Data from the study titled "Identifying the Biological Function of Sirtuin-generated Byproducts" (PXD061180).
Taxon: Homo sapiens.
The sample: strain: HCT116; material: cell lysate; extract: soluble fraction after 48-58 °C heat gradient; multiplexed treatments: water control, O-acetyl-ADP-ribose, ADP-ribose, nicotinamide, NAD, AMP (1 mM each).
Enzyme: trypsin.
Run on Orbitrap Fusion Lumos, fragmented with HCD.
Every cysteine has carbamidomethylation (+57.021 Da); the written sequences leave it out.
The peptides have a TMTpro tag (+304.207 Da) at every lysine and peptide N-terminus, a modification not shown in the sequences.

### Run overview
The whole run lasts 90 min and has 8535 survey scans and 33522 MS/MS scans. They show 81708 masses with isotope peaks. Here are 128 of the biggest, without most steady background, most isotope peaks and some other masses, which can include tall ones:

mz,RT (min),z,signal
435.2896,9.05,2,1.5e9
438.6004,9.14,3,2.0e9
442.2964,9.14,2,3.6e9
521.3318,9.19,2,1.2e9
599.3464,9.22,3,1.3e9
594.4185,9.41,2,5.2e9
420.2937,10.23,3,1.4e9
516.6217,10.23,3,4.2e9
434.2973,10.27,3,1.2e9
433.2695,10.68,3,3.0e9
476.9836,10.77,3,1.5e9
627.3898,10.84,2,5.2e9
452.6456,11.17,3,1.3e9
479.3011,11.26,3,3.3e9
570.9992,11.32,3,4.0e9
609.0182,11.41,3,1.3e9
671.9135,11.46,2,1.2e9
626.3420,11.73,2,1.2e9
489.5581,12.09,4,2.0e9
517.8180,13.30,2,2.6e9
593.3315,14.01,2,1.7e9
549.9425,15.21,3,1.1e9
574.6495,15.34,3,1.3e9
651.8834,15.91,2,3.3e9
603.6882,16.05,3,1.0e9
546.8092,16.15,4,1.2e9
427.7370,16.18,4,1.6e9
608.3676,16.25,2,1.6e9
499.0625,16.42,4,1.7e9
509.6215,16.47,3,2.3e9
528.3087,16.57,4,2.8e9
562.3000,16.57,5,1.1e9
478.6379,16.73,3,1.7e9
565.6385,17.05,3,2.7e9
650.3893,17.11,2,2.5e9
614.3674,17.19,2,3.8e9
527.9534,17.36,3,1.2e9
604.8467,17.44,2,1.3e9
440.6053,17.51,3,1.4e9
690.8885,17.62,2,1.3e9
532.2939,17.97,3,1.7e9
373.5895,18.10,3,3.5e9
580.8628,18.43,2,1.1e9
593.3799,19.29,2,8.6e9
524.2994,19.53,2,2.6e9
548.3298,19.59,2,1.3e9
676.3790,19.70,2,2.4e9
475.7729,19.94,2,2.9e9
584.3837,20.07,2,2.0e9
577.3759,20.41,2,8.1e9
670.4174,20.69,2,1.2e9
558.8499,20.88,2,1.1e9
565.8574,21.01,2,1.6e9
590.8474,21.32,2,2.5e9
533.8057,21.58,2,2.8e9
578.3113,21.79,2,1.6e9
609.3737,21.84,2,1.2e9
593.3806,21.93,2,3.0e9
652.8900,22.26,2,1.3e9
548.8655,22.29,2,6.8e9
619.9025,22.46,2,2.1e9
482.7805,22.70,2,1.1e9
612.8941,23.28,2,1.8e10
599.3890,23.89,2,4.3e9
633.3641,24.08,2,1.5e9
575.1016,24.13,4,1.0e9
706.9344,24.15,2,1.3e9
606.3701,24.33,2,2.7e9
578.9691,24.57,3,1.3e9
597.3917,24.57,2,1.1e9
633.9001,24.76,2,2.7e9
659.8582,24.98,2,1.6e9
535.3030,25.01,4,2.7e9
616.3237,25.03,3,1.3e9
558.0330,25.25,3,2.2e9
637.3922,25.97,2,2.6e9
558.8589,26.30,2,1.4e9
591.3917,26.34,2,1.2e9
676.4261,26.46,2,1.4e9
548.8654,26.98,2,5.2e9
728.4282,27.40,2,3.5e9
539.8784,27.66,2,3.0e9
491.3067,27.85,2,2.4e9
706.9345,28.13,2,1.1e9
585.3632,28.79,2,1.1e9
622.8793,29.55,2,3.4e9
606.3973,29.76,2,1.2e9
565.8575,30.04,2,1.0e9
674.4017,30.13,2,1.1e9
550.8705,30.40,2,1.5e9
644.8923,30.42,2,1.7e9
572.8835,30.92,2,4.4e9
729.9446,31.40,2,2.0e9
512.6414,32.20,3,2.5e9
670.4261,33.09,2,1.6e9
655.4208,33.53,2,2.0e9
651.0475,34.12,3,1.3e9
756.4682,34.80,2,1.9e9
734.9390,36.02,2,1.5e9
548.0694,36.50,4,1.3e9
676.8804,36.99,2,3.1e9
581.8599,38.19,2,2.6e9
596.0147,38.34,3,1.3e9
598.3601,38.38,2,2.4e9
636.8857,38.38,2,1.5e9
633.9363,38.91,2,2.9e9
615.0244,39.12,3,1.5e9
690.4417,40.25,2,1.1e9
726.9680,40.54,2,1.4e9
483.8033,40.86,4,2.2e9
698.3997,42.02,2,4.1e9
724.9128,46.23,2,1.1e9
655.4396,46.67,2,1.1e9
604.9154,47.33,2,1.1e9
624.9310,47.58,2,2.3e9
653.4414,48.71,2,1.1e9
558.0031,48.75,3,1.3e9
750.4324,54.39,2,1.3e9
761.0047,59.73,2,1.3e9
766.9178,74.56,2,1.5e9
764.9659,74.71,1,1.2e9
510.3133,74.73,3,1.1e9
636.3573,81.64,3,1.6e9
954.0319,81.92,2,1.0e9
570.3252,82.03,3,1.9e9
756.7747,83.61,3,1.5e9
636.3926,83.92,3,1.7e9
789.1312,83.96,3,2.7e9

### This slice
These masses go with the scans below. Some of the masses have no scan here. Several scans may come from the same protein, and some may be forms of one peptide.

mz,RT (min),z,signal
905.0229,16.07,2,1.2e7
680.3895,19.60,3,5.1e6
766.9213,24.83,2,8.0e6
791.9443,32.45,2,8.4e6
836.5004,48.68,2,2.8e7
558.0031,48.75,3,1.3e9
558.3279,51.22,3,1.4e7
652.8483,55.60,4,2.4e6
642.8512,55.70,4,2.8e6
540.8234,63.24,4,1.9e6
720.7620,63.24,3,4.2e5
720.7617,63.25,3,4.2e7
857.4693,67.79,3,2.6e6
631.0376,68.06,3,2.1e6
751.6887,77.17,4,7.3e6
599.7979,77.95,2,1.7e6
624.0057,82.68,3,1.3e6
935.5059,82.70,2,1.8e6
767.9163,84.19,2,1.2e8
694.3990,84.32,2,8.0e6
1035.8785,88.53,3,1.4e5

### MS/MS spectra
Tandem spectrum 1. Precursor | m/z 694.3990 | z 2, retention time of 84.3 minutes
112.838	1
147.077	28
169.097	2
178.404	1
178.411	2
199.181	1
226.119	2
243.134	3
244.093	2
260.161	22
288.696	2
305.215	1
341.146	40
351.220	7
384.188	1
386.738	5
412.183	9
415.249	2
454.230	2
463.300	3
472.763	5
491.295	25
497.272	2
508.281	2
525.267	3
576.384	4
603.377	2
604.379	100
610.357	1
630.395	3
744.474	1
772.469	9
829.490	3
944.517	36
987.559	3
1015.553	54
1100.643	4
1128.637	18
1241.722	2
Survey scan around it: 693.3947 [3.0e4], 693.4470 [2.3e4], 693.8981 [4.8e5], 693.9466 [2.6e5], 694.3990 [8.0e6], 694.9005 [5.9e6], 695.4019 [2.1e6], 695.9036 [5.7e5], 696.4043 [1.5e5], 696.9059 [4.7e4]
Explained peaks: {"y(1)+": 147.08, "internal-PA": 169.10, "internal-PAG": 226.12, "y(2)-NH3+": 243.13, "internal-AGD": 244.09, "y(2)+": 260.16, "cleaved tag": 305.22, "internal-PAGD": 341.15, "internal-PAGDA": 412.18, "a(1)+": 463.30, "b(1)+": 491.30, "internal-PAGDAL": 525.27, "a(2)+": 576.38, "b(2)+": 604.38, "a(4)+": 744.47, "b(4)+": 772.47, "b(5)+": 829.49, "b(6)+": 944.52, "a(7)+": 987.56, "b(7)+": 1015.55, "a(8)+": 1100.64, "b(8)+": 1128.64, "b(9)+": 1241.72}
Assignment: WLPAGDALLQ - 99%
Source protein: Elongation factor 2 (EEF2, P13639)

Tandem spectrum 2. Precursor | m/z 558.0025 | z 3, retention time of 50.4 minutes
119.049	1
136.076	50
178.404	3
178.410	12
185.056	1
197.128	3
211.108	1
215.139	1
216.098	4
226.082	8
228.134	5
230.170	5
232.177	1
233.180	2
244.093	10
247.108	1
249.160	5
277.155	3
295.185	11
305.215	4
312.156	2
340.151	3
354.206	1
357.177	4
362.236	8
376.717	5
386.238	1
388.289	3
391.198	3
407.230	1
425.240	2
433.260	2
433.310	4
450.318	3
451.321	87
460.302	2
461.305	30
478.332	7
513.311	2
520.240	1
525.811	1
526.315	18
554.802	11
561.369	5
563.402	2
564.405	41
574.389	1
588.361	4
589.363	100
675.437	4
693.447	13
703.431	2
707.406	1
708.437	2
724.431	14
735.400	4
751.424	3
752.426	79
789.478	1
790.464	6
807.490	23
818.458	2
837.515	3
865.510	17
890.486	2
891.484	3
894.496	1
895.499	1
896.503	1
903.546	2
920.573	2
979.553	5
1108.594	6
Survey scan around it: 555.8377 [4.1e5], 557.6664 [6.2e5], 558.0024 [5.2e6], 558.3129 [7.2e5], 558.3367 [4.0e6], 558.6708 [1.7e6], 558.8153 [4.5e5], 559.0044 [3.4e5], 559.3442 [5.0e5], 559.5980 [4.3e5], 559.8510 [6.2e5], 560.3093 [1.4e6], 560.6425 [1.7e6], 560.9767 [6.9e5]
Explained peaks: {"immonium Y": 136.08, "internal-NE-CO": 216.10, "internal-NE-H2O": 226.08, "internal-VQ": 228.13, "internal-NE": 244.09, "internal-YL-CO": 249.16, "internal-YL": 277.16, "cleaved tag": 305.22, "internal-LNE": 357.18, "b(1)+": 362.24, "internal-VQY": 391.20, "a(2)+": 433.31, "y(1)+": 451.32, "b(2)+": 461.31, "internal-YLNE": 520.24, "a(3)+": 561.37, "y(2)+": 564.41, "b(3)+": 589.36, "y(3)-H2O+": 675.44, "y(3)+": 693.45, "a(4)+": 724.43, "b(4)-NH3+": 735.40, "b(4)+": 752.43, "y(4)-H2O+": 789.48, "y(4)-NH3+": 790.46, "y(4)+": 807.49, "a(5)+": 837.52, "b(5)+": 865.51, "y(5)-NH3+": 903.55, "y(5)+": 920.57, "b(6)+": 979.55, "b(7)+": 1108.59}
Assignment: GVQYLNEIK - 99%
Source protein: Elongation factor 2 (EEF2, P13639)

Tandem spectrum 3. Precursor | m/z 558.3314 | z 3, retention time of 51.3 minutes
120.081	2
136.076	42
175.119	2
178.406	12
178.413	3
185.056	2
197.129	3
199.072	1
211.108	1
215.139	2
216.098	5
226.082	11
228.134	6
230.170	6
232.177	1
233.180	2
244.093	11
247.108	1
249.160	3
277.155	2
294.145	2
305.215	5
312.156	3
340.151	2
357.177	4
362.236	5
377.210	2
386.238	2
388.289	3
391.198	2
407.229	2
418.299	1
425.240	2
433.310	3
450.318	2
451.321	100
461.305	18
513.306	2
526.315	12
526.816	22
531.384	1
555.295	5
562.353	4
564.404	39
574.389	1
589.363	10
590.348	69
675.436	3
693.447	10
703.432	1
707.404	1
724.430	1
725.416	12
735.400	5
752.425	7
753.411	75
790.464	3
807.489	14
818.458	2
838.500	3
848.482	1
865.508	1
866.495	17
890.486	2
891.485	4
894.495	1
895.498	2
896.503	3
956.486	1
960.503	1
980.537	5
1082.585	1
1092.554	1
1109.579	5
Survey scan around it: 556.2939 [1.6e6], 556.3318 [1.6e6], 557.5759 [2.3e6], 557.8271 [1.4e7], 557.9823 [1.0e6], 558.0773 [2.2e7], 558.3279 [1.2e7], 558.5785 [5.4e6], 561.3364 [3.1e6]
Against scan 2, this peptide measures about 0.99 Da heavier. Shared peaks include that scan's b(1)+, b(2)+, y(1)+, y(2)+, y(3)+ and y(4)+. Shifted by that mass: that scan's b(3)+ to 590.35, b(4)+ to 753.41, b(5)+ to 866.50, b(6)+ to 980.54, b(7)+ to 1109.58.
Explained peaks: {"immonium Y": 136.08, "internal-NE-CO": 216.10, "internal-NE-H2O": 226.08, "internal-LN": 228.13, "internal-NE": 244.09, "internal-YL-CO": 249.16, "internal-YL": 277.16, "cleaved tag": 305.22, "internal-LNE": 357.18, "b(1)+": 362.24, "internal-YLN": 391.20, "a(2)+": 433.31, "y(1)+": 451.32, "b(2)+": 461.31, "a(3)+": 562.35, "y(2)+": 564.40, "b(3)+": 590.35, "y(3)-H2O+": 675.44, "y(3)+": 693.45, "a(4)+": 725.42, "b(4)-H2O+": 735.40, "b(4)+": 753.41, "y(4)-NH3+": 790.46, "y(4)+": 807.49, "a(5)+": 838.50, "b(5)-H2O+": 848.48, "b(5)+": 866.50, "b(6)+": 980.54, "b(7)-NH3+": 1092.55, "b(7)+": 1109.58}
Assignment: GVQ(deam)YLNEIK - 99%
Source protein: Elongation factor 2 (EEF2, P13639)

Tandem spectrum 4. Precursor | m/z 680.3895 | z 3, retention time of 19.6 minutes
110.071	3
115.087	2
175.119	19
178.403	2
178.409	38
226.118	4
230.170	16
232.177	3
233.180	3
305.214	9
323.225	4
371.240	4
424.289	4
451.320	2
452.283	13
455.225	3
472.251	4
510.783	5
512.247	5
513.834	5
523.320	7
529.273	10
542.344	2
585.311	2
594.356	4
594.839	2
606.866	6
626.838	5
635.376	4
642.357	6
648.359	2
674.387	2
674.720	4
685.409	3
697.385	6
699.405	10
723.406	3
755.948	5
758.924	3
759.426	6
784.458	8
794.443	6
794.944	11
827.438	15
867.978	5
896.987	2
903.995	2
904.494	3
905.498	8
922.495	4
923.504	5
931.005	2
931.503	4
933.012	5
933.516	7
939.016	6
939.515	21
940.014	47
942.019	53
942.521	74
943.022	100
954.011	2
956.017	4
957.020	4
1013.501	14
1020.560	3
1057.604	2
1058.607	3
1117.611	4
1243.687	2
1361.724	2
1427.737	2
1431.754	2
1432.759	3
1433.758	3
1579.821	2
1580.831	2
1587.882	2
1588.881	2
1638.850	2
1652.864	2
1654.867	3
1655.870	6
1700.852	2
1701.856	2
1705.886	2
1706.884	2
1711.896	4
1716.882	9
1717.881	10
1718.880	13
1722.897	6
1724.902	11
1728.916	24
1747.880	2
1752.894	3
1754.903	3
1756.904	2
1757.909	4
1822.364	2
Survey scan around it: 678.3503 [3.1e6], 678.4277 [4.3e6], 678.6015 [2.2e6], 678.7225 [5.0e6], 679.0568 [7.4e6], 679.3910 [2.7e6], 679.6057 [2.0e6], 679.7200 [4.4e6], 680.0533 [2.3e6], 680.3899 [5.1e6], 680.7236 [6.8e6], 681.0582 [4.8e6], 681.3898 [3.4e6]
Explained peaks: {"y(1)+": 175.12, "internal-GPA": 226.12, "cleaved tag": 305.21, "a(1)+": 424.29, "b(1)+": 452.28, "y(4)-NH3+": 455.23, "y(4)+": 472.25, "y(5)-NH3+": 512.25, "b(4)++": 513.83, "b(2)+": 523.32, "y(5)+": 529.27, "b(5)++": 542.34, "b(3)+": 594.36, "b(6)++": 606.87, "b(7)++": 635.38, "y(6)+": 642.36, "parent-H2O+++": 674.39, "parent-NH3+++": 674.72, "b(8)++": 699.41, "y(11)++": 723.41, "b(9)++": 755.95, "y(12)++": 758.92, "b(10)++": 784.46, "y(13)++": 794.44, "y(13)++ isotope": 794.94, "y(8)+": 827.44, "y(10)+": 1013.50, "y(13)+": 1587.88, "y(13)+ isotope": 1588.88}
Assignment: FAAKGEGQLGPAER - 99%
Source protein: Elongation factor 2 (EEF2, P13639)

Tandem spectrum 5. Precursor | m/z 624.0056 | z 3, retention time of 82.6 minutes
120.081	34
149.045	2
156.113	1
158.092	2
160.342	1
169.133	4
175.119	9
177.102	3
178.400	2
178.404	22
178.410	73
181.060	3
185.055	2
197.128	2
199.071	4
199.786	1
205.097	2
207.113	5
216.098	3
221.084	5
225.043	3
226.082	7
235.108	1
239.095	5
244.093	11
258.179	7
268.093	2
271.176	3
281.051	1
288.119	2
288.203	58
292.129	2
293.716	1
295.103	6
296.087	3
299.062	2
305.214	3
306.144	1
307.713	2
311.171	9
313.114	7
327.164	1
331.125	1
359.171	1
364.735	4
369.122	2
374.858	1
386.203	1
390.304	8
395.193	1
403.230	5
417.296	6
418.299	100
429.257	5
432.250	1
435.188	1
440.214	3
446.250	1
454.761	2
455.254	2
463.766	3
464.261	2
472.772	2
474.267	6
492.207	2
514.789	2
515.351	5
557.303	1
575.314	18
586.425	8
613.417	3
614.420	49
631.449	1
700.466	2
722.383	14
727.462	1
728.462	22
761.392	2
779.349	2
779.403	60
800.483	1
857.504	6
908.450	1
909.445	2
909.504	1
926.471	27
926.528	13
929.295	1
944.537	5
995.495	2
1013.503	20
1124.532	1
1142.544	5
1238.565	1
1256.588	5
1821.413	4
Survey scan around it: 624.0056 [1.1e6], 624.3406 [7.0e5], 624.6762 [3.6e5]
Explained peaks: {"immonium F": 120.08, "y(1)-NH3+": 158.09, "internal-PV-CO": 169.13, "y(1)+": 175.12, "internal-FG-CO": 177.10, "internal-PV": 197.13, "internal-FG": 205.10, "internal-SF-CO": 207.11, "internal-NE-CO": 216.10, "internal-NE-H2O": 226.08, "internal-SF": 235.11, "internal-NE": 244.09, "y(2)-NH3+": 271.18, "internal-TAD": 288.12, "y(2)+": 288.20, "internal-SFG": 292.13, "cleaved tag": 305.21, "internal-GFT": 306.14, "internal-PVN": 311.17, "internal-NES-H2O": 313.11, "internal-NES": 331.13, "y(3)-NH3+": 386.20, "a(1)+": 390.30, "y(3)+": 403.23, "b(1)+": 418.30, "internal-FTAD": 435.19, "internal-PVNE": 440.21, "y(4)+": 474.27, "b(2)+": 515.35, "y(5)-H2O+": 557.30, "y(5)+": 575.31, "a(3)+": 586.43, "b(3)+": 614.42, "a(4)+": 700.47, "y(6)+": 722.38, "b(4)+": 728.46, "y(7)-H2O+": 761.39, "y(7)+": 779.40, "b(5)+": 857.50, "y(8)-NH3+": 909.45, "y(8)+": 926.47, "b(6)-H2O+": 926.53, "b(6)+": 944.54, "y(9)-H2O+": 995.50, "y(9)+": 1013.50, "y(10)-H2O+": 1124.53, "y(10)+": 1142.54, "y(11)+": 1256.59}
Assignment: LPVNESFGFTADLR - 99%
Source protein: Elongation factor 2 (EEF2, P13639)

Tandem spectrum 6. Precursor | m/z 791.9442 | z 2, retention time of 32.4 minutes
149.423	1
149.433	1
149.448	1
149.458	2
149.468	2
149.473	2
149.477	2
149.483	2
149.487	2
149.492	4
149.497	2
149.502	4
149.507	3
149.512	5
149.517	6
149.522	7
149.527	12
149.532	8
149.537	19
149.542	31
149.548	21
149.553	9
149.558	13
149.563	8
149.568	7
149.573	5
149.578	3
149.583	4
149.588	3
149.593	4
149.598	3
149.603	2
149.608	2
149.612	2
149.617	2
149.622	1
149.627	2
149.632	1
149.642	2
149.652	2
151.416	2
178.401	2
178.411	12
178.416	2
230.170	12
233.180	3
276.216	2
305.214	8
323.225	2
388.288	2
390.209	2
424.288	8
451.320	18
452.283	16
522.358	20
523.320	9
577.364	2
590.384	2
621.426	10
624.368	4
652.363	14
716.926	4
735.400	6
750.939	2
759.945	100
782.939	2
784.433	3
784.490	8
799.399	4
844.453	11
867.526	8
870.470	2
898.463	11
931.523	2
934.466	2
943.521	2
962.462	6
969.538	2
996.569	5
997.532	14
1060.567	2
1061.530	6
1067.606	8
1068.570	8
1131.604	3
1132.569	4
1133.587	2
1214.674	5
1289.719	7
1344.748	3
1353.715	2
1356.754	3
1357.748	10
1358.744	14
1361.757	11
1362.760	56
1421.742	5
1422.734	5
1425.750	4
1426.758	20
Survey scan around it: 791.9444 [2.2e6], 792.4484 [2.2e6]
Explained peaks: {"cleaved tag": 305.21, "a(1)+": 424.29, "y(1)+": 451.32, "b(1)+": 452.28, "y(2)+": 522.36, "b(2)+": 523.32, "y(3)+": 621.43, "a(3)+": 624.37, "b(3)+": 652.36, "b(4)-CH4SO+": 735.40, "parent-CH4SO++": 759.95, "parent-H2O++": 782.94, "y(4)+": 784.49, "b(4)+": 799.40, "y(5)-CH4SO+": 867.53, "b(5)-CH4SO+": 898.46, "y(5)+": 931.52, "a(5)+": 934.47, "b(5)+": 962.46, "y(6)-CH4SO+": 996.57, "b(6)-CH4SO+": 997.53, "y(6)+": 1060.57, "b(6)+": 1061.53, "y(7)-CH4SO+": 1067.61, "b(7)-CH4SO+": 1068.57, "y(7)+": 1131.60, "b(7)+": 1132.57}
Assignment: FAEM(ox)YVAK - 99%
Source protein: Elongation factor 2 (EEF2, P13639)

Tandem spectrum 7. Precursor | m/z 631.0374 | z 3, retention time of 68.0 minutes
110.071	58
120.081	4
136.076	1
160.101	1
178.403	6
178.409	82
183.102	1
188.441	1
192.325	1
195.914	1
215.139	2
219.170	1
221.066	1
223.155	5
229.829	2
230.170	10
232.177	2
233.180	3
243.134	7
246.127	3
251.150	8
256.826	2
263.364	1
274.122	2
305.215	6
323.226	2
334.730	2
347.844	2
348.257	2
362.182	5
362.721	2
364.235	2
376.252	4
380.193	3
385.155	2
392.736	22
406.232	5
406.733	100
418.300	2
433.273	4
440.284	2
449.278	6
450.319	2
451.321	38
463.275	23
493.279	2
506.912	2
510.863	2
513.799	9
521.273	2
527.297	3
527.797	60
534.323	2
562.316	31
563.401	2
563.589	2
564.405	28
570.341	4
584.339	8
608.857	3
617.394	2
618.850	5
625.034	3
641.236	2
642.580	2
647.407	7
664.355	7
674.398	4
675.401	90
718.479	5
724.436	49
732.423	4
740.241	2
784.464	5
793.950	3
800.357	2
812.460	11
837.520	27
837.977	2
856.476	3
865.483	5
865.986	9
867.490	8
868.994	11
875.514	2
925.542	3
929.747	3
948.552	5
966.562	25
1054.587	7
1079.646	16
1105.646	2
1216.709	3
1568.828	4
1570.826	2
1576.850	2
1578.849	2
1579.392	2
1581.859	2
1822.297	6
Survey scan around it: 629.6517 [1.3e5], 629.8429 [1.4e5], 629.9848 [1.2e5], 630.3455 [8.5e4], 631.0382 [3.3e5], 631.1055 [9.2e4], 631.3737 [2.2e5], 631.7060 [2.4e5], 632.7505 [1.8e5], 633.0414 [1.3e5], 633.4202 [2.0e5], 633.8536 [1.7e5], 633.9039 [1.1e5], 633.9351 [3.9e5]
Explained peaks: {"immonium H": 110.07, "internal-EL-CO": 215.14, "internal-LH-CO": 223.16, "internal-EL": 243.13, "internal-IC-CO": 246.13, "internal-LH": 251.15, "internal-IC": 274.12, "cleaved tag": 305.22, "a(1)+": 348.26, "internal-ELH-H2O": 362.18, "y(3)++": 362.72, "internal-LHL": 364.24, "b(1)+": 376.25, "internal-ELH": 380.19, "b(5)++": 406.73, "b(2)+": 433.27, "y(1)+": 451.32, "b(6)++": 463.28, "internal-ELHL": 493.28, "b(7)++": 527.80, "a(3)+": 534.32, "b(3)+": 562.32, "y(2)+": 564.41, "b(8)++": 584.34, "y(7)++": 608.86, "parent-H2O+++": 625.03, "a(4)+": 647.41, "b(9)++": 664.36, "b(4)+": 675.40, "y(3)+": 724.44, "a(5)+": 784.46, "b(5)+": 812.46, "y(4)+": 837.52, "b(6)+": 925.54, "y(5)-H2O+": 948.55, "y(5)+": 966.56, "b(7)+": 1054.59, "y(6)+": 1079.65, "y(7)+": 1216.71}
Assignment: AGELHLEICLK - 99%
Source protein: Elongation factor 2 (EEF2, P13639)

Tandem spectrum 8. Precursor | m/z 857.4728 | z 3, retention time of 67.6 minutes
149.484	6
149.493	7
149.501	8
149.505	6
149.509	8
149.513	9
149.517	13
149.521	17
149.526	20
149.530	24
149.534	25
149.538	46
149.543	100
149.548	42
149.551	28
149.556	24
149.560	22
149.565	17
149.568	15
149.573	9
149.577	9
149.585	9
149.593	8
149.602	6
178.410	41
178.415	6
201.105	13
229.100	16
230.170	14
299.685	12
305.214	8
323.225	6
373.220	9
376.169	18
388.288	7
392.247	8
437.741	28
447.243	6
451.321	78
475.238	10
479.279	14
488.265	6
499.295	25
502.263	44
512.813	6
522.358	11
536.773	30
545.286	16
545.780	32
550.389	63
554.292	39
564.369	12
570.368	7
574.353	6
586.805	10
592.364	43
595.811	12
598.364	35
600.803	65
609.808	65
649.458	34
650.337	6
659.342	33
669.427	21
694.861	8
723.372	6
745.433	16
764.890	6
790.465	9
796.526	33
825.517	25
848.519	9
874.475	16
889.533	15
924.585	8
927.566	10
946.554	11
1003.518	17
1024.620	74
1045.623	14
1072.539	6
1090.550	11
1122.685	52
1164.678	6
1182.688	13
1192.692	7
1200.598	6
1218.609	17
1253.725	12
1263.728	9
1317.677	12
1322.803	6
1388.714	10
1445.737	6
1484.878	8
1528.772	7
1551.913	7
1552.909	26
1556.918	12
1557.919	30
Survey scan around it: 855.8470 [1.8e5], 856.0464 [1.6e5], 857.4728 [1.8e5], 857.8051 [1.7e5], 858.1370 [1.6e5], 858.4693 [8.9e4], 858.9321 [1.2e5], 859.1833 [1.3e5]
Explained peaks: {"internal-PM-CO": 201.11, "internal-PM": 229.10, "b(3)++": 299.69, "cleaved tag": 305.21, "b(4)++": 373.22, "internal-PMF": 376.17, "b(5)++": 437.74, "y(1)+": 451.32, "internal-PMFV": 475.24, "b(2)+": 499.30, "b(6)++": 502.26, "y(6)++": 512.81, "b(7)-H2O++": 536.77, "b(7)++": 545.78, "y(2)+": 550.39, "a(3)+": 570.37, "b(3)+": 598.36, "b(8)-H2O++": 600.80, "b(8)++": 609.81, "y(3)+": 649.46, "b(9)-H2O++": 650.34, "b(9)++": 659.34, "b(10)++": 694.86, "b(11)++": 723.37, "b(4)+": 745.43, "b(12)-H2O++": 764.89, "y(4)+": 796.53, "b(5)+": 874.48, "y(5)+": 927.57, "b(6)+": 1003.52, "y(6)+": 1024.62, "b(7)-H2O+": 1072.54, "b(7)+": 1090.55, "y(8)-H2O+": 1164.68, "y(8)+": 1182.69, "b(8)-H2O+": 1200.60, "b(8)+": 1218.61, "y(9)+": 1253.73, "b(9)+": 1317.68, "b(10)+": 1388.71, "b(11)+": 1445.74, "b(12)-H2O+": 1528.77}
Assignment: GHVFEESQVAGTPMFVVK - 99%
Source protein: Elongation factor 2 (EEF2, P13639)

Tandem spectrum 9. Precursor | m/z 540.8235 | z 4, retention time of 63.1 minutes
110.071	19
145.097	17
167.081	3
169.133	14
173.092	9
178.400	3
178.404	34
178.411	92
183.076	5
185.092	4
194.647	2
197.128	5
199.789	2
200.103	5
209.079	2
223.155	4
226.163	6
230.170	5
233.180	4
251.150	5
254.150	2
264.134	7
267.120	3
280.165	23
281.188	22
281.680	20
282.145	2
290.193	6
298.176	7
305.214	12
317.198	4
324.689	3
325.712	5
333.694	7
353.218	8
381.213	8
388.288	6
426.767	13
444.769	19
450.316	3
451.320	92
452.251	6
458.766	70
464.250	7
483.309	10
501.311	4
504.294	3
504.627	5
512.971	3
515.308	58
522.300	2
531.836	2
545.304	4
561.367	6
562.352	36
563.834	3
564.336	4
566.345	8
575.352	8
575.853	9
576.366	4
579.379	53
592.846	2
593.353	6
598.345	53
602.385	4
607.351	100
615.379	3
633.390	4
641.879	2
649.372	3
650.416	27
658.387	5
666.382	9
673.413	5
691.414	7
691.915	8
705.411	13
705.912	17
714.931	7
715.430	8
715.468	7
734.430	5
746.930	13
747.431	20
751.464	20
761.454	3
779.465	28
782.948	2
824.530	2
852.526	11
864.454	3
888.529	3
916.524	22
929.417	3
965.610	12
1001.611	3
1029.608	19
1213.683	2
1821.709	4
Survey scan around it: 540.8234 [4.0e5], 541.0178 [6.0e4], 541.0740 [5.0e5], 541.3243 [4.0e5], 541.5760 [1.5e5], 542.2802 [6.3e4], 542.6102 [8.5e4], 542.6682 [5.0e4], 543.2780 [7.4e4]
Explained peaks: {"immonium H": 110.07, "internal-TA-CO": 145.10, "internal-PS-H2O": 167.08, "internal-PV-CO": 169.13, "internal-TA": 173.09, "internal-PS": 185.09, "internal-PV": 197.13, "internal-AQ": 200.10, "internal-IH-CO": 223.16, "y(1)++": 226.16, "internal-IH": 251.15, "internal-PSP-H2O": 264.13, "internal-LPS-H2O": 280.17, "y(2)-NH3++": 281.68, "internal-PSP": 282.15, "y(2)++": 290.19, "internal-LPS": 298.18, "cleaved tag": 305.21, "y(3)-NH3++": 317.20, "y(3)++": 325.71, "internal-PSPV": 381.21, "y(1)+": 451.32, "b(1)+": 452.25, "b(5)++": 458.77, "b(6)++": 515.31, "y(2)-H2O+": 561.37, "y(2)-NH3+": 562.35, "b(7)++": 563.83, "y(2)+": 579.38, "b(8)-H2O++": 598.35, "b(3)-CH4SO+": 602.39, "b(8)++": 607.35, "y(3)-NH3+": 633.39, "y(3)+": 650.42, "b(3)+": 666.38, "y(10)++": 691.41, "y(10)++ isotope": 691.92, "b(10)++": 705.41, "b(10)++ isotope": 705.91, "b(4)-CH4SO+": 715.47, "y(4)-NH3+": 734.43, "b(11)-H2O++": 746.93, "b(11)-H2O++ isotope": 747.43, "y(4)+": 751.46, "b(4)-H2O+": 761.45, "b(4)+": 779.47, "b(5)-CH4SO+": 852.53, "a(5)+": 888.53, "b(5)+": 916.52, "b(6)-CH4SO+": 965.61, "a(6)+": 1001.61, "b(6)+": 1029.61, "b(8)+": 1213.68}
Assignment: M(ox)ITIHLPSPVTAQK - 99%
Source protein: Elongation factor 2 (EEF2, P13639)

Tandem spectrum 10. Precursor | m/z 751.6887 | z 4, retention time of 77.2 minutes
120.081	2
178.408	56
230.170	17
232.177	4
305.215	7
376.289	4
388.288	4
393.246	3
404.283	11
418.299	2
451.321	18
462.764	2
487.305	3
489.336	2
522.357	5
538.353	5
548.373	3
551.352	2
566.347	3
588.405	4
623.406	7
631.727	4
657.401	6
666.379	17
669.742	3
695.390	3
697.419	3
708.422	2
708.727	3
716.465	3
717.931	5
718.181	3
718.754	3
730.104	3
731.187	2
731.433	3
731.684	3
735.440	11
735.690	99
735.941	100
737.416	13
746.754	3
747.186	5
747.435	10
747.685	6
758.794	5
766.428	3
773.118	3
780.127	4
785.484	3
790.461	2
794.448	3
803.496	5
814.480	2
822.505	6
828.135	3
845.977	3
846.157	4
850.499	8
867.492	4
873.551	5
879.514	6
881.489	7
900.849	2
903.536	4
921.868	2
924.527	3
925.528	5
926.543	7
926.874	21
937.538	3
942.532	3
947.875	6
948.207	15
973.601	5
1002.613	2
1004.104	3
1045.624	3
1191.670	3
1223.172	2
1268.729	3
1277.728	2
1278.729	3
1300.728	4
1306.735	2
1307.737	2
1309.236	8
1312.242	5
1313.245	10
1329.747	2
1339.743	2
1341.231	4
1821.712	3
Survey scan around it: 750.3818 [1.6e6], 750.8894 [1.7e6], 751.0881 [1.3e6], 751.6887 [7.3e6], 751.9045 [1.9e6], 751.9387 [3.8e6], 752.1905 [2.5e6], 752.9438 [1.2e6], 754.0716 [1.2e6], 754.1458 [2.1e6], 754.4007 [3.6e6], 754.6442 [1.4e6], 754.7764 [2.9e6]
Explained peaks: {"immonium F": 120.08, "cleaved tag": 305.22, "a(1)+": 376.29, "b(1)+": 404.28, "y(1)+": 451.32, "y(2)+": 522.36, "b(2)+": 551.35, "y(3)+": 623.41, "y(8)+++": 631.73, "y(6)++": 657.40, "b(3)+": 666.38, "y(9)+++": 669.74, "b(10)+++": 708.42, "y(10)+++": 718.75, "parent-CH4SO++++": 735.69, "parent-CH4SO++++ isotope": 735.94, "b(4)+": 737.42, "parent-H2O++++": 747.19, "parent-NH3++++": 747.44, "parent-NH3++++ isotope": 747.69, "y(12)+++": 780.13, "b(12)+++": 794.45, "a(5)+": 822.51, "b(13)+++": 828.14, "b(9)++": 845.98, "b(5)+": 850.50, "y(14)+++": 867.49, "y(7)++": 873.55, "y(5)+": 881.49, "y(9)++": 1004.10, "y(14)-CH4SO++": 1268.73, "y(14)++": 1300.73}
Assignment: VFDAIM(ox)NFKKEETAK - 99%
Source protein: Elongation factor 2 (EEF2, P13639)

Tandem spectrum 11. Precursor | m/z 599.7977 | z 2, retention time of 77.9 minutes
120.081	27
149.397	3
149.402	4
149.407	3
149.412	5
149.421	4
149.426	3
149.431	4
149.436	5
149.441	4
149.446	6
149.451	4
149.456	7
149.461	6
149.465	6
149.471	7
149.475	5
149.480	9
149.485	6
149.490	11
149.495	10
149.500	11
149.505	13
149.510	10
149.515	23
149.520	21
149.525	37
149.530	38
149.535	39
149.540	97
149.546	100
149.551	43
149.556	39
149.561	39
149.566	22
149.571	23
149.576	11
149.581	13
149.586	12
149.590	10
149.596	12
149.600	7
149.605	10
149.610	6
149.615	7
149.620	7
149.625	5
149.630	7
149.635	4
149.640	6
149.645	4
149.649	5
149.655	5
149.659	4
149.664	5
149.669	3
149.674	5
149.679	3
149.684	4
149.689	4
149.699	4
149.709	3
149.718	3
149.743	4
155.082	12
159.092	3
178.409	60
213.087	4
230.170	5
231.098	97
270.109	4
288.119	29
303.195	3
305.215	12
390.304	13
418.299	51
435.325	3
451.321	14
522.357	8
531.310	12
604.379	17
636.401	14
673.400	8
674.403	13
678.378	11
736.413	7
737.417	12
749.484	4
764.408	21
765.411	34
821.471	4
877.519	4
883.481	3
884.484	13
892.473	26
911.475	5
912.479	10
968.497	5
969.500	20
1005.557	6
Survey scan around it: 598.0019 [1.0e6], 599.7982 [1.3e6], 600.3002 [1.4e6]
Explained peaks: {"immonium F": 120.08, "immonium W": 159.09, "y(2)-H2O+": 213.09, "y(2)+": 231.10, "y(3)-H2O+": 270.11, "y(3)+": 288.12, "cleaved tag": 305.22, "a(1)+": 390.30, "b(1)+": 418.30, "b(2)+": 604.38, "a(3)+": 736.41, "b(3)+": 764.41, "a(4)+": 883.48, "b(4)+": 911.48, "b(5)+": 968.50}
Assignment: IWCFGPD - 95%
Source protein: Elongation factor 2 (EEF2, P13639)

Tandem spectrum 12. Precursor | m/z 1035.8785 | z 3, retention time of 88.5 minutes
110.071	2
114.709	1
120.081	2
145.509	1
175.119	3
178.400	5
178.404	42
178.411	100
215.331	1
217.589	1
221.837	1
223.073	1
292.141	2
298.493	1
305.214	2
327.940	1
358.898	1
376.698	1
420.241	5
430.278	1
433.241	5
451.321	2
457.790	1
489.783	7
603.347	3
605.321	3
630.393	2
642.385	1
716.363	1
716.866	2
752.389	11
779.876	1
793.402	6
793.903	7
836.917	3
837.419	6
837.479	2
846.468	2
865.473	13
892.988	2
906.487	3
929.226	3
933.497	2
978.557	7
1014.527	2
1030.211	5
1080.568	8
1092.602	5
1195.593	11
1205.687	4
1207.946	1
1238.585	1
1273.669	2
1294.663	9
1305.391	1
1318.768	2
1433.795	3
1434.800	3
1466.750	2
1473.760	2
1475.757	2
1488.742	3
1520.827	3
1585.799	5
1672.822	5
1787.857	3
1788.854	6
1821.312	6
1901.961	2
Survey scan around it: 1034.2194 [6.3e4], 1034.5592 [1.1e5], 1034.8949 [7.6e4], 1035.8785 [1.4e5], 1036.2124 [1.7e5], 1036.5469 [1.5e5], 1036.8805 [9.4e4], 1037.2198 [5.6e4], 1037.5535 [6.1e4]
Explained peaks: {"immonium H": 110.07, "immonium F": 120.08, "y(1)+": 175.12, "internal-PGH": 292.14, "cleaved tag": 305.21, "b(1)+": 420.24, "y(4)+": 430.28, "b(4)+": 605.32, "y(6)+": 630.39, "y(13)++": 716.36, "y(13)++ isotope": 716.87, "b(5)+": 752.39, "y(15)++": 793.40, "y(15)++ isotope": 793.90, "y(16)++": 836.92, "a(6)+": 837.48, "y(8)+": 846.47, "b(6)+": 865.47, "b(15)++": 906.49, "y(9)+": 933.50, "b(7)+": 978.56, "parent-NH3+++": 1030.21, "y(10)+": 1080.57, "b(8)+": 1092.60, "y(11)+": 1195.59, "b(9)+": 1205.69, "y(12)+": 1294.66, "b(10)+": 1318.77, "b(11)+": 1433.80, "b(11)+ isotope": 1434.80, "y(14)+": 1488.74, "b(12)+": 1520.83, "y(15)+": 1585.80, "y(16)+": 1672.82, "y(17)+": 1787.86, "y(17)+ isotope": 1788.85}
Assignment: DGAGFLINLIDSPGHVDFSSEVTAALR - 99%
Source protein: Elongation factor 2 (EEF2, P13639)

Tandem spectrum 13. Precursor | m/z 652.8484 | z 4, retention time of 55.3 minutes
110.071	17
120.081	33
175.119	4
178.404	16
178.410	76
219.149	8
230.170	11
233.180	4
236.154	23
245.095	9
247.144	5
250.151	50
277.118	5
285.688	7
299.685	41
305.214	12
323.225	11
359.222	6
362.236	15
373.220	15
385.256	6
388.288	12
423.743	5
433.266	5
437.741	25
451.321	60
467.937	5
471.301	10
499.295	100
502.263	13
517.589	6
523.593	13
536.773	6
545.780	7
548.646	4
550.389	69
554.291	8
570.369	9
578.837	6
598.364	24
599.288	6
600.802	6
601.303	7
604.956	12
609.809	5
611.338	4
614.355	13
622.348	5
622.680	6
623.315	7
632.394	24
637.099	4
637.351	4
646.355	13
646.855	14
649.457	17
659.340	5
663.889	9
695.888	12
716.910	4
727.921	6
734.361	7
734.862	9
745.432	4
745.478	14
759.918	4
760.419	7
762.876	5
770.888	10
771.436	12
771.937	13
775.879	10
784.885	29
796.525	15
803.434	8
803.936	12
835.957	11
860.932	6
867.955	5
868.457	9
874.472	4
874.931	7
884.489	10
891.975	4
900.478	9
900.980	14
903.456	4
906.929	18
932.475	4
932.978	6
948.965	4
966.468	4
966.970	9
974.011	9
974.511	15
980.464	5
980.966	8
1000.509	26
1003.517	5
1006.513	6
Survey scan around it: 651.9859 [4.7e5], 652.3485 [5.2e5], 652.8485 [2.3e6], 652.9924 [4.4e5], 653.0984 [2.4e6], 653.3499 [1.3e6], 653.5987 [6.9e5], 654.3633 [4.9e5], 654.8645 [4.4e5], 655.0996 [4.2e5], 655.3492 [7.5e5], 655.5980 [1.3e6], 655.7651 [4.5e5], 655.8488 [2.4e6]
Explained peaks: nothing assigned
Assignment: unidentified

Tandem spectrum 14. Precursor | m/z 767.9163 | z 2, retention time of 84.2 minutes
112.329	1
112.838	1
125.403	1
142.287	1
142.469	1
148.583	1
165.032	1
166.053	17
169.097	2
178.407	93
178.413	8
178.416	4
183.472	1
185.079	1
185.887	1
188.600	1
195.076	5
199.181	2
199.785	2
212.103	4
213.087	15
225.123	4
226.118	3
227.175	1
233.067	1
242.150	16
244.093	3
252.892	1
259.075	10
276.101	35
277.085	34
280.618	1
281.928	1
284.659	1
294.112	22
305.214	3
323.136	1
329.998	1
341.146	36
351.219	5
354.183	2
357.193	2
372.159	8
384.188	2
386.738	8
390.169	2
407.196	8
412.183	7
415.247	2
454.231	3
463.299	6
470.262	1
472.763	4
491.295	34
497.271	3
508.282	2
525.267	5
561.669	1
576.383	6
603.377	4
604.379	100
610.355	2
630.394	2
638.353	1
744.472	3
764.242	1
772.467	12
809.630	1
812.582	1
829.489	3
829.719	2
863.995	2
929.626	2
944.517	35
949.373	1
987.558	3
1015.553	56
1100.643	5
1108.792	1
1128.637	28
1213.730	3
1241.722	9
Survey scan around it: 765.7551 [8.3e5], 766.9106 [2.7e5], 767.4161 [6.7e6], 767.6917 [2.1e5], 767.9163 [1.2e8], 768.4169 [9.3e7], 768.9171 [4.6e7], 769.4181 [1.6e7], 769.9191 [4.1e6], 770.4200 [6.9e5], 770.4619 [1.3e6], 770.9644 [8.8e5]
Against scan 1, the neutral mass is about 147.03 Da heavier. Recurring here: that scan's b(1)+, b(2)+, b(4)+, b(5)+, b(6)+, b(7)+, b(8)+ and b(9)+. Shifted by that mass: scan 1's y(1)+ to 294.11 (y(2)+ here), y(2)+ to 407.20 (y(3)+ here).
Explained peaks: {"y(1)+": 166.05, "internal-PA": 169.10, "internal-LL-CO": 199.18, "internal-PAG": 226.12, "internal-LL": 227.18, "internal-LQ": 242.15, "internal-AGD": 244.09, "y(2)-H2O+": 276.10, "y(2)-NH3+": 277.09, "y(2)+": 294.11, "cleaved tag": 305.21, "internal-PAGD": 341.15, "y(3)-NH3+": 390.17, "y(3)+": 407.20, "internal-PAGDA": 412.18, "a(1)+": 463.30, "b(1)+": 491.30, "internal-PAGDAL": 525.27, "a(2)+": 576.38, "b(2)+": 604.38, "a(4)+": 744.47, "b(4)+": 772.47, "b(5)+": 829.49, "b(6)+": 944.52, "a(7)+": 987.56, "b(7)+": 1015.55, "a(8)+": 1100.64, "b(8)+": 1128.64, "a(9)+": 1213.73, "b(9)+": 1241.72}
Assignment: WLPAGDALLQM(ox) - 99%
Source protein: Elongation factor 2 (EEF2, P13639)

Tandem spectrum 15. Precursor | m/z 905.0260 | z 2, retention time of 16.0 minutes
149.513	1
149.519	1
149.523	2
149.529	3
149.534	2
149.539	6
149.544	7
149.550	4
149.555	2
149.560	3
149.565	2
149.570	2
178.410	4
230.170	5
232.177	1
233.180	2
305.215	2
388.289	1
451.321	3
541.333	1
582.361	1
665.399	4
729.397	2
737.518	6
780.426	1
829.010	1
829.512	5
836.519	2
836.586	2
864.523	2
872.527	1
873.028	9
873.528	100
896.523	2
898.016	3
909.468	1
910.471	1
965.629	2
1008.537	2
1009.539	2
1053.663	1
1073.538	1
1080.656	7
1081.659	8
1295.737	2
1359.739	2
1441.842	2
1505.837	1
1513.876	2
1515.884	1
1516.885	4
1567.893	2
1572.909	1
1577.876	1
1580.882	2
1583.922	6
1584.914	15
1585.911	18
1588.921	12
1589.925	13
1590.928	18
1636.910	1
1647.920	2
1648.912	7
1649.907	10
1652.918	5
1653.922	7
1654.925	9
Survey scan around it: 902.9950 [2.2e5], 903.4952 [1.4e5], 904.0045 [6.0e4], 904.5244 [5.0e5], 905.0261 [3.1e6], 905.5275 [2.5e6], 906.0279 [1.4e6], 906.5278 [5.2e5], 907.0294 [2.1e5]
Explained peaks: {"cleaved tag": 305.22, "y(1)+": 451.32, "y(2)+": 582.36, "y(3)-CH4SO+": 665.40, "y(3)+": 729.40, "b(1)+": 737.52, "y(4)-CH4SO+": 780.43, "b(2)+": 836.59, "parent-CH4SO++": 873.03, "y(5)-CH4SO+": 909.47, "b(3)+": 965.63, "y(6)-CH4SO+": 1008.54, "y(6)-CH4SO+ isotope": 1009.54, "b(4)+": 1080.66, "b(4)+ isotope": 1081.66}
Assignment: KVEDM(ox)MK - 90%
Source protein: Elongation factor 2 (EEF2, P13639)

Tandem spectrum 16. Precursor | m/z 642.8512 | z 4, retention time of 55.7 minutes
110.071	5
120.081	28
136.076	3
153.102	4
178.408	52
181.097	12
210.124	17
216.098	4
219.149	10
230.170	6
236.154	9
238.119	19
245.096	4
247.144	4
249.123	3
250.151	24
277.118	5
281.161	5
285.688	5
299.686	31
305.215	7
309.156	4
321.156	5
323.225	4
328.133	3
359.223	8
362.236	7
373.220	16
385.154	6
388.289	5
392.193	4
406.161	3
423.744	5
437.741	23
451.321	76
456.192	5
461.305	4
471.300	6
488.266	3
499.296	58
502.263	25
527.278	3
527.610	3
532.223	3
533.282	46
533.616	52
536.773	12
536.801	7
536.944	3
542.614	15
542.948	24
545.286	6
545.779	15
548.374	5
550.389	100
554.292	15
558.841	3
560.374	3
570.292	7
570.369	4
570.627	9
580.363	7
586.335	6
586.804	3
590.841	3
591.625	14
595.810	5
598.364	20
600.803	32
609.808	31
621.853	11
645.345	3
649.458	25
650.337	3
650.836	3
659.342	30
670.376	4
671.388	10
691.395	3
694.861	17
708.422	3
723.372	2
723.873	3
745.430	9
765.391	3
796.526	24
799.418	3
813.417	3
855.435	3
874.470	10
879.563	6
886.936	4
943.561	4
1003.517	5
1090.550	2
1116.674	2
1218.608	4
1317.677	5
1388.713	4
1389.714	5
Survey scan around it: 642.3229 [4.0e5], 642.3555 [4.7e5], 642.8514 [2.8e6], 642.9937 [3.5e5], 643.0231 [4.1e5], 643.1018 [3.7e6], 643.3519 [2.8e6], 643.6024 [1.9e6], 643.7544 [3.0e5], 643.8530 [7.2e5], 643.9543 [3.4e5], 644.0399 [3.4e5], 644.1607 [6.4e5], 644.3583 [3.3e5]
Against scan 8, the neutral mass is about 2.02 Da lighter. The peaks in common include that scan's b(9)++, b(10)+, b(10)++, b(11)++, y(1)+, y(2)+, y(3)+ and y(4)+.
Explained peaks: {"immonium H": 110.07, "immonium F": 120.08, "internal-T(-h2o)P-CO": 153.10, "internal-T(-h2o)P": 181.10, "internal-SQ": 216.10, "internal-VF-CO": 219.15, "internal-GT(-h2o)P": 238.12, "internal-PM(ox)": 245.10, "internal-VF": 247.14, "internal-FE-CO": 249.12, "b(2)++": 250.15, "internal-FE": 277.12, "b(3)++": 299.69, "cleaved tag": 305.22, "internal-AGT(-h2o)P": 309.16, "internal-T(-h2o)PM(ox)": 328.13, "b(1)+": 362.24, "b(4)++": 373.22, "internal-GT(-h2o)PM(ox)": 385.15, "internal-FEE": 406.16, "b(5)++": 437.74, "y(1)+": 451.32, "a(2)+": 471.30, "b(2)+": 499.30, "b(6)++": 502.26, "b(7)-H2O++": 536.77, "b(7)++": 545.78, "y(2)+": 550.39, "y(8)-CH4SO++": 558.84, "a(3)+": 570.37, "y(8)++": 590.84, "b(3)+": 598.36, "b(8)-H2O++": 600.80, "b(8)++": 609.81, "y(3)+": 649.46, "b(9)-H2O++": 650.34, "b(9)-NH3++": 650.84, "b(9)++": 659.34, "b(10)++": 694.86, "b(11)++": 723.37, "b(11)++ isotope": 723.87, "b(4)+": 745.43, "y(4)+": 796.53, "b(13)++": 813.42, "b(5)+": 874.47, "y(5)-CH4SO+": 879.56, "b(14)++": 886.94, "y(5)+": 943.56, "b(6)+": 1003.52, "b(7)+": 1090.55, "y(8)-CH4SO+": 1116.67, "b(8)+": 1218.61, "b(9)+": 1317.68, "b(10)+": 1388.71, "b(10)+ isotope": 1389.71}
Assignment: GHVFEESQVAGT(-h2o)PM(ox)FVVK - 85%
Source protein: Elongation factor 2 (EEF2, P13639)

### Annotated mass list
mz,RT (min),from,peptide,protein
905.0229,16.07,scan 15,KVEDM(ox)MK,EEF2
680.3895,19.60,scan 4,FAAKGEGQLGPAER,EEF2
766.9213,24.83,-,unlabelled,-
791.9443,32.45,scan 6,FAEM(ox)YVAK,EEF2
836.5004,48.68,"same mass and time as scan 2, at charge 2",GVQYLNEIK,EEF2
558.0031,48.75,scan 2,GVQYLNEIK,EEF2
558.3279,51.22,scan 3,GVQ(deam)YLNEIK,EEF2
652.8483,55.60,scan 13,unlabelled,-
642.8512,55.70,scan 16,GHVFEESQVAGT(-h2o)PM(ox)FVVK,EEF2
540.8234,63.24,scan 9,M(ox)ITIHLPSPVTAQK,EEF2
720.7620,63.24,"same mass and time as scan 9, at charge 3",M(ox)ITIHLPSPVTAQK,EEF2
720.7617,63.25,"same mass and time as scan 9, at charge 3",M(ox)ITIHLPSPVTAQK,EEF2
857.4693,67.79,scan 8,GHVFEESQVAGTPMFVVK,EEF2
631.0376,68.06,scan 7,AGELHLEICLK,EEF2
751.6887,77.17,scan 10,VFDAIM(ox)NFKKEETAK,EEF2
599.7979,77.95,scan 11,IWCFGPD,EEF2
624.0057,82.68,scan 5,LPVNESFGFTADLR,EEF2
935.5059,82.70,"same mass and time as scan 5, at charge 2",LPVNESFGFTADLR,EEF2
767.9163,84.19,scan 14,WLPAGDALLQM(ox),EEF2
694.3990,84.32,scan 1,WLPAGDALLQ,EEF2
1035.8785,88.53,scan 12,DGAGFLINLIDSPGHVDFSSEVTAALR,EEF2

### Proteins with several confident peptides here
- Scans 1, 2, 3, 4, 5, 6, 7, 8, 9, 10, 11, 12, 14, 15 and 16: 13 peptides of Elongation factor 2 (EEF2, P13639). These scans cover residues 94-120, 228-249, 252-258, 300-314, 343-366, 549-559, 649-655, 668-676, 768-785 and 788-801 of its 858 residues.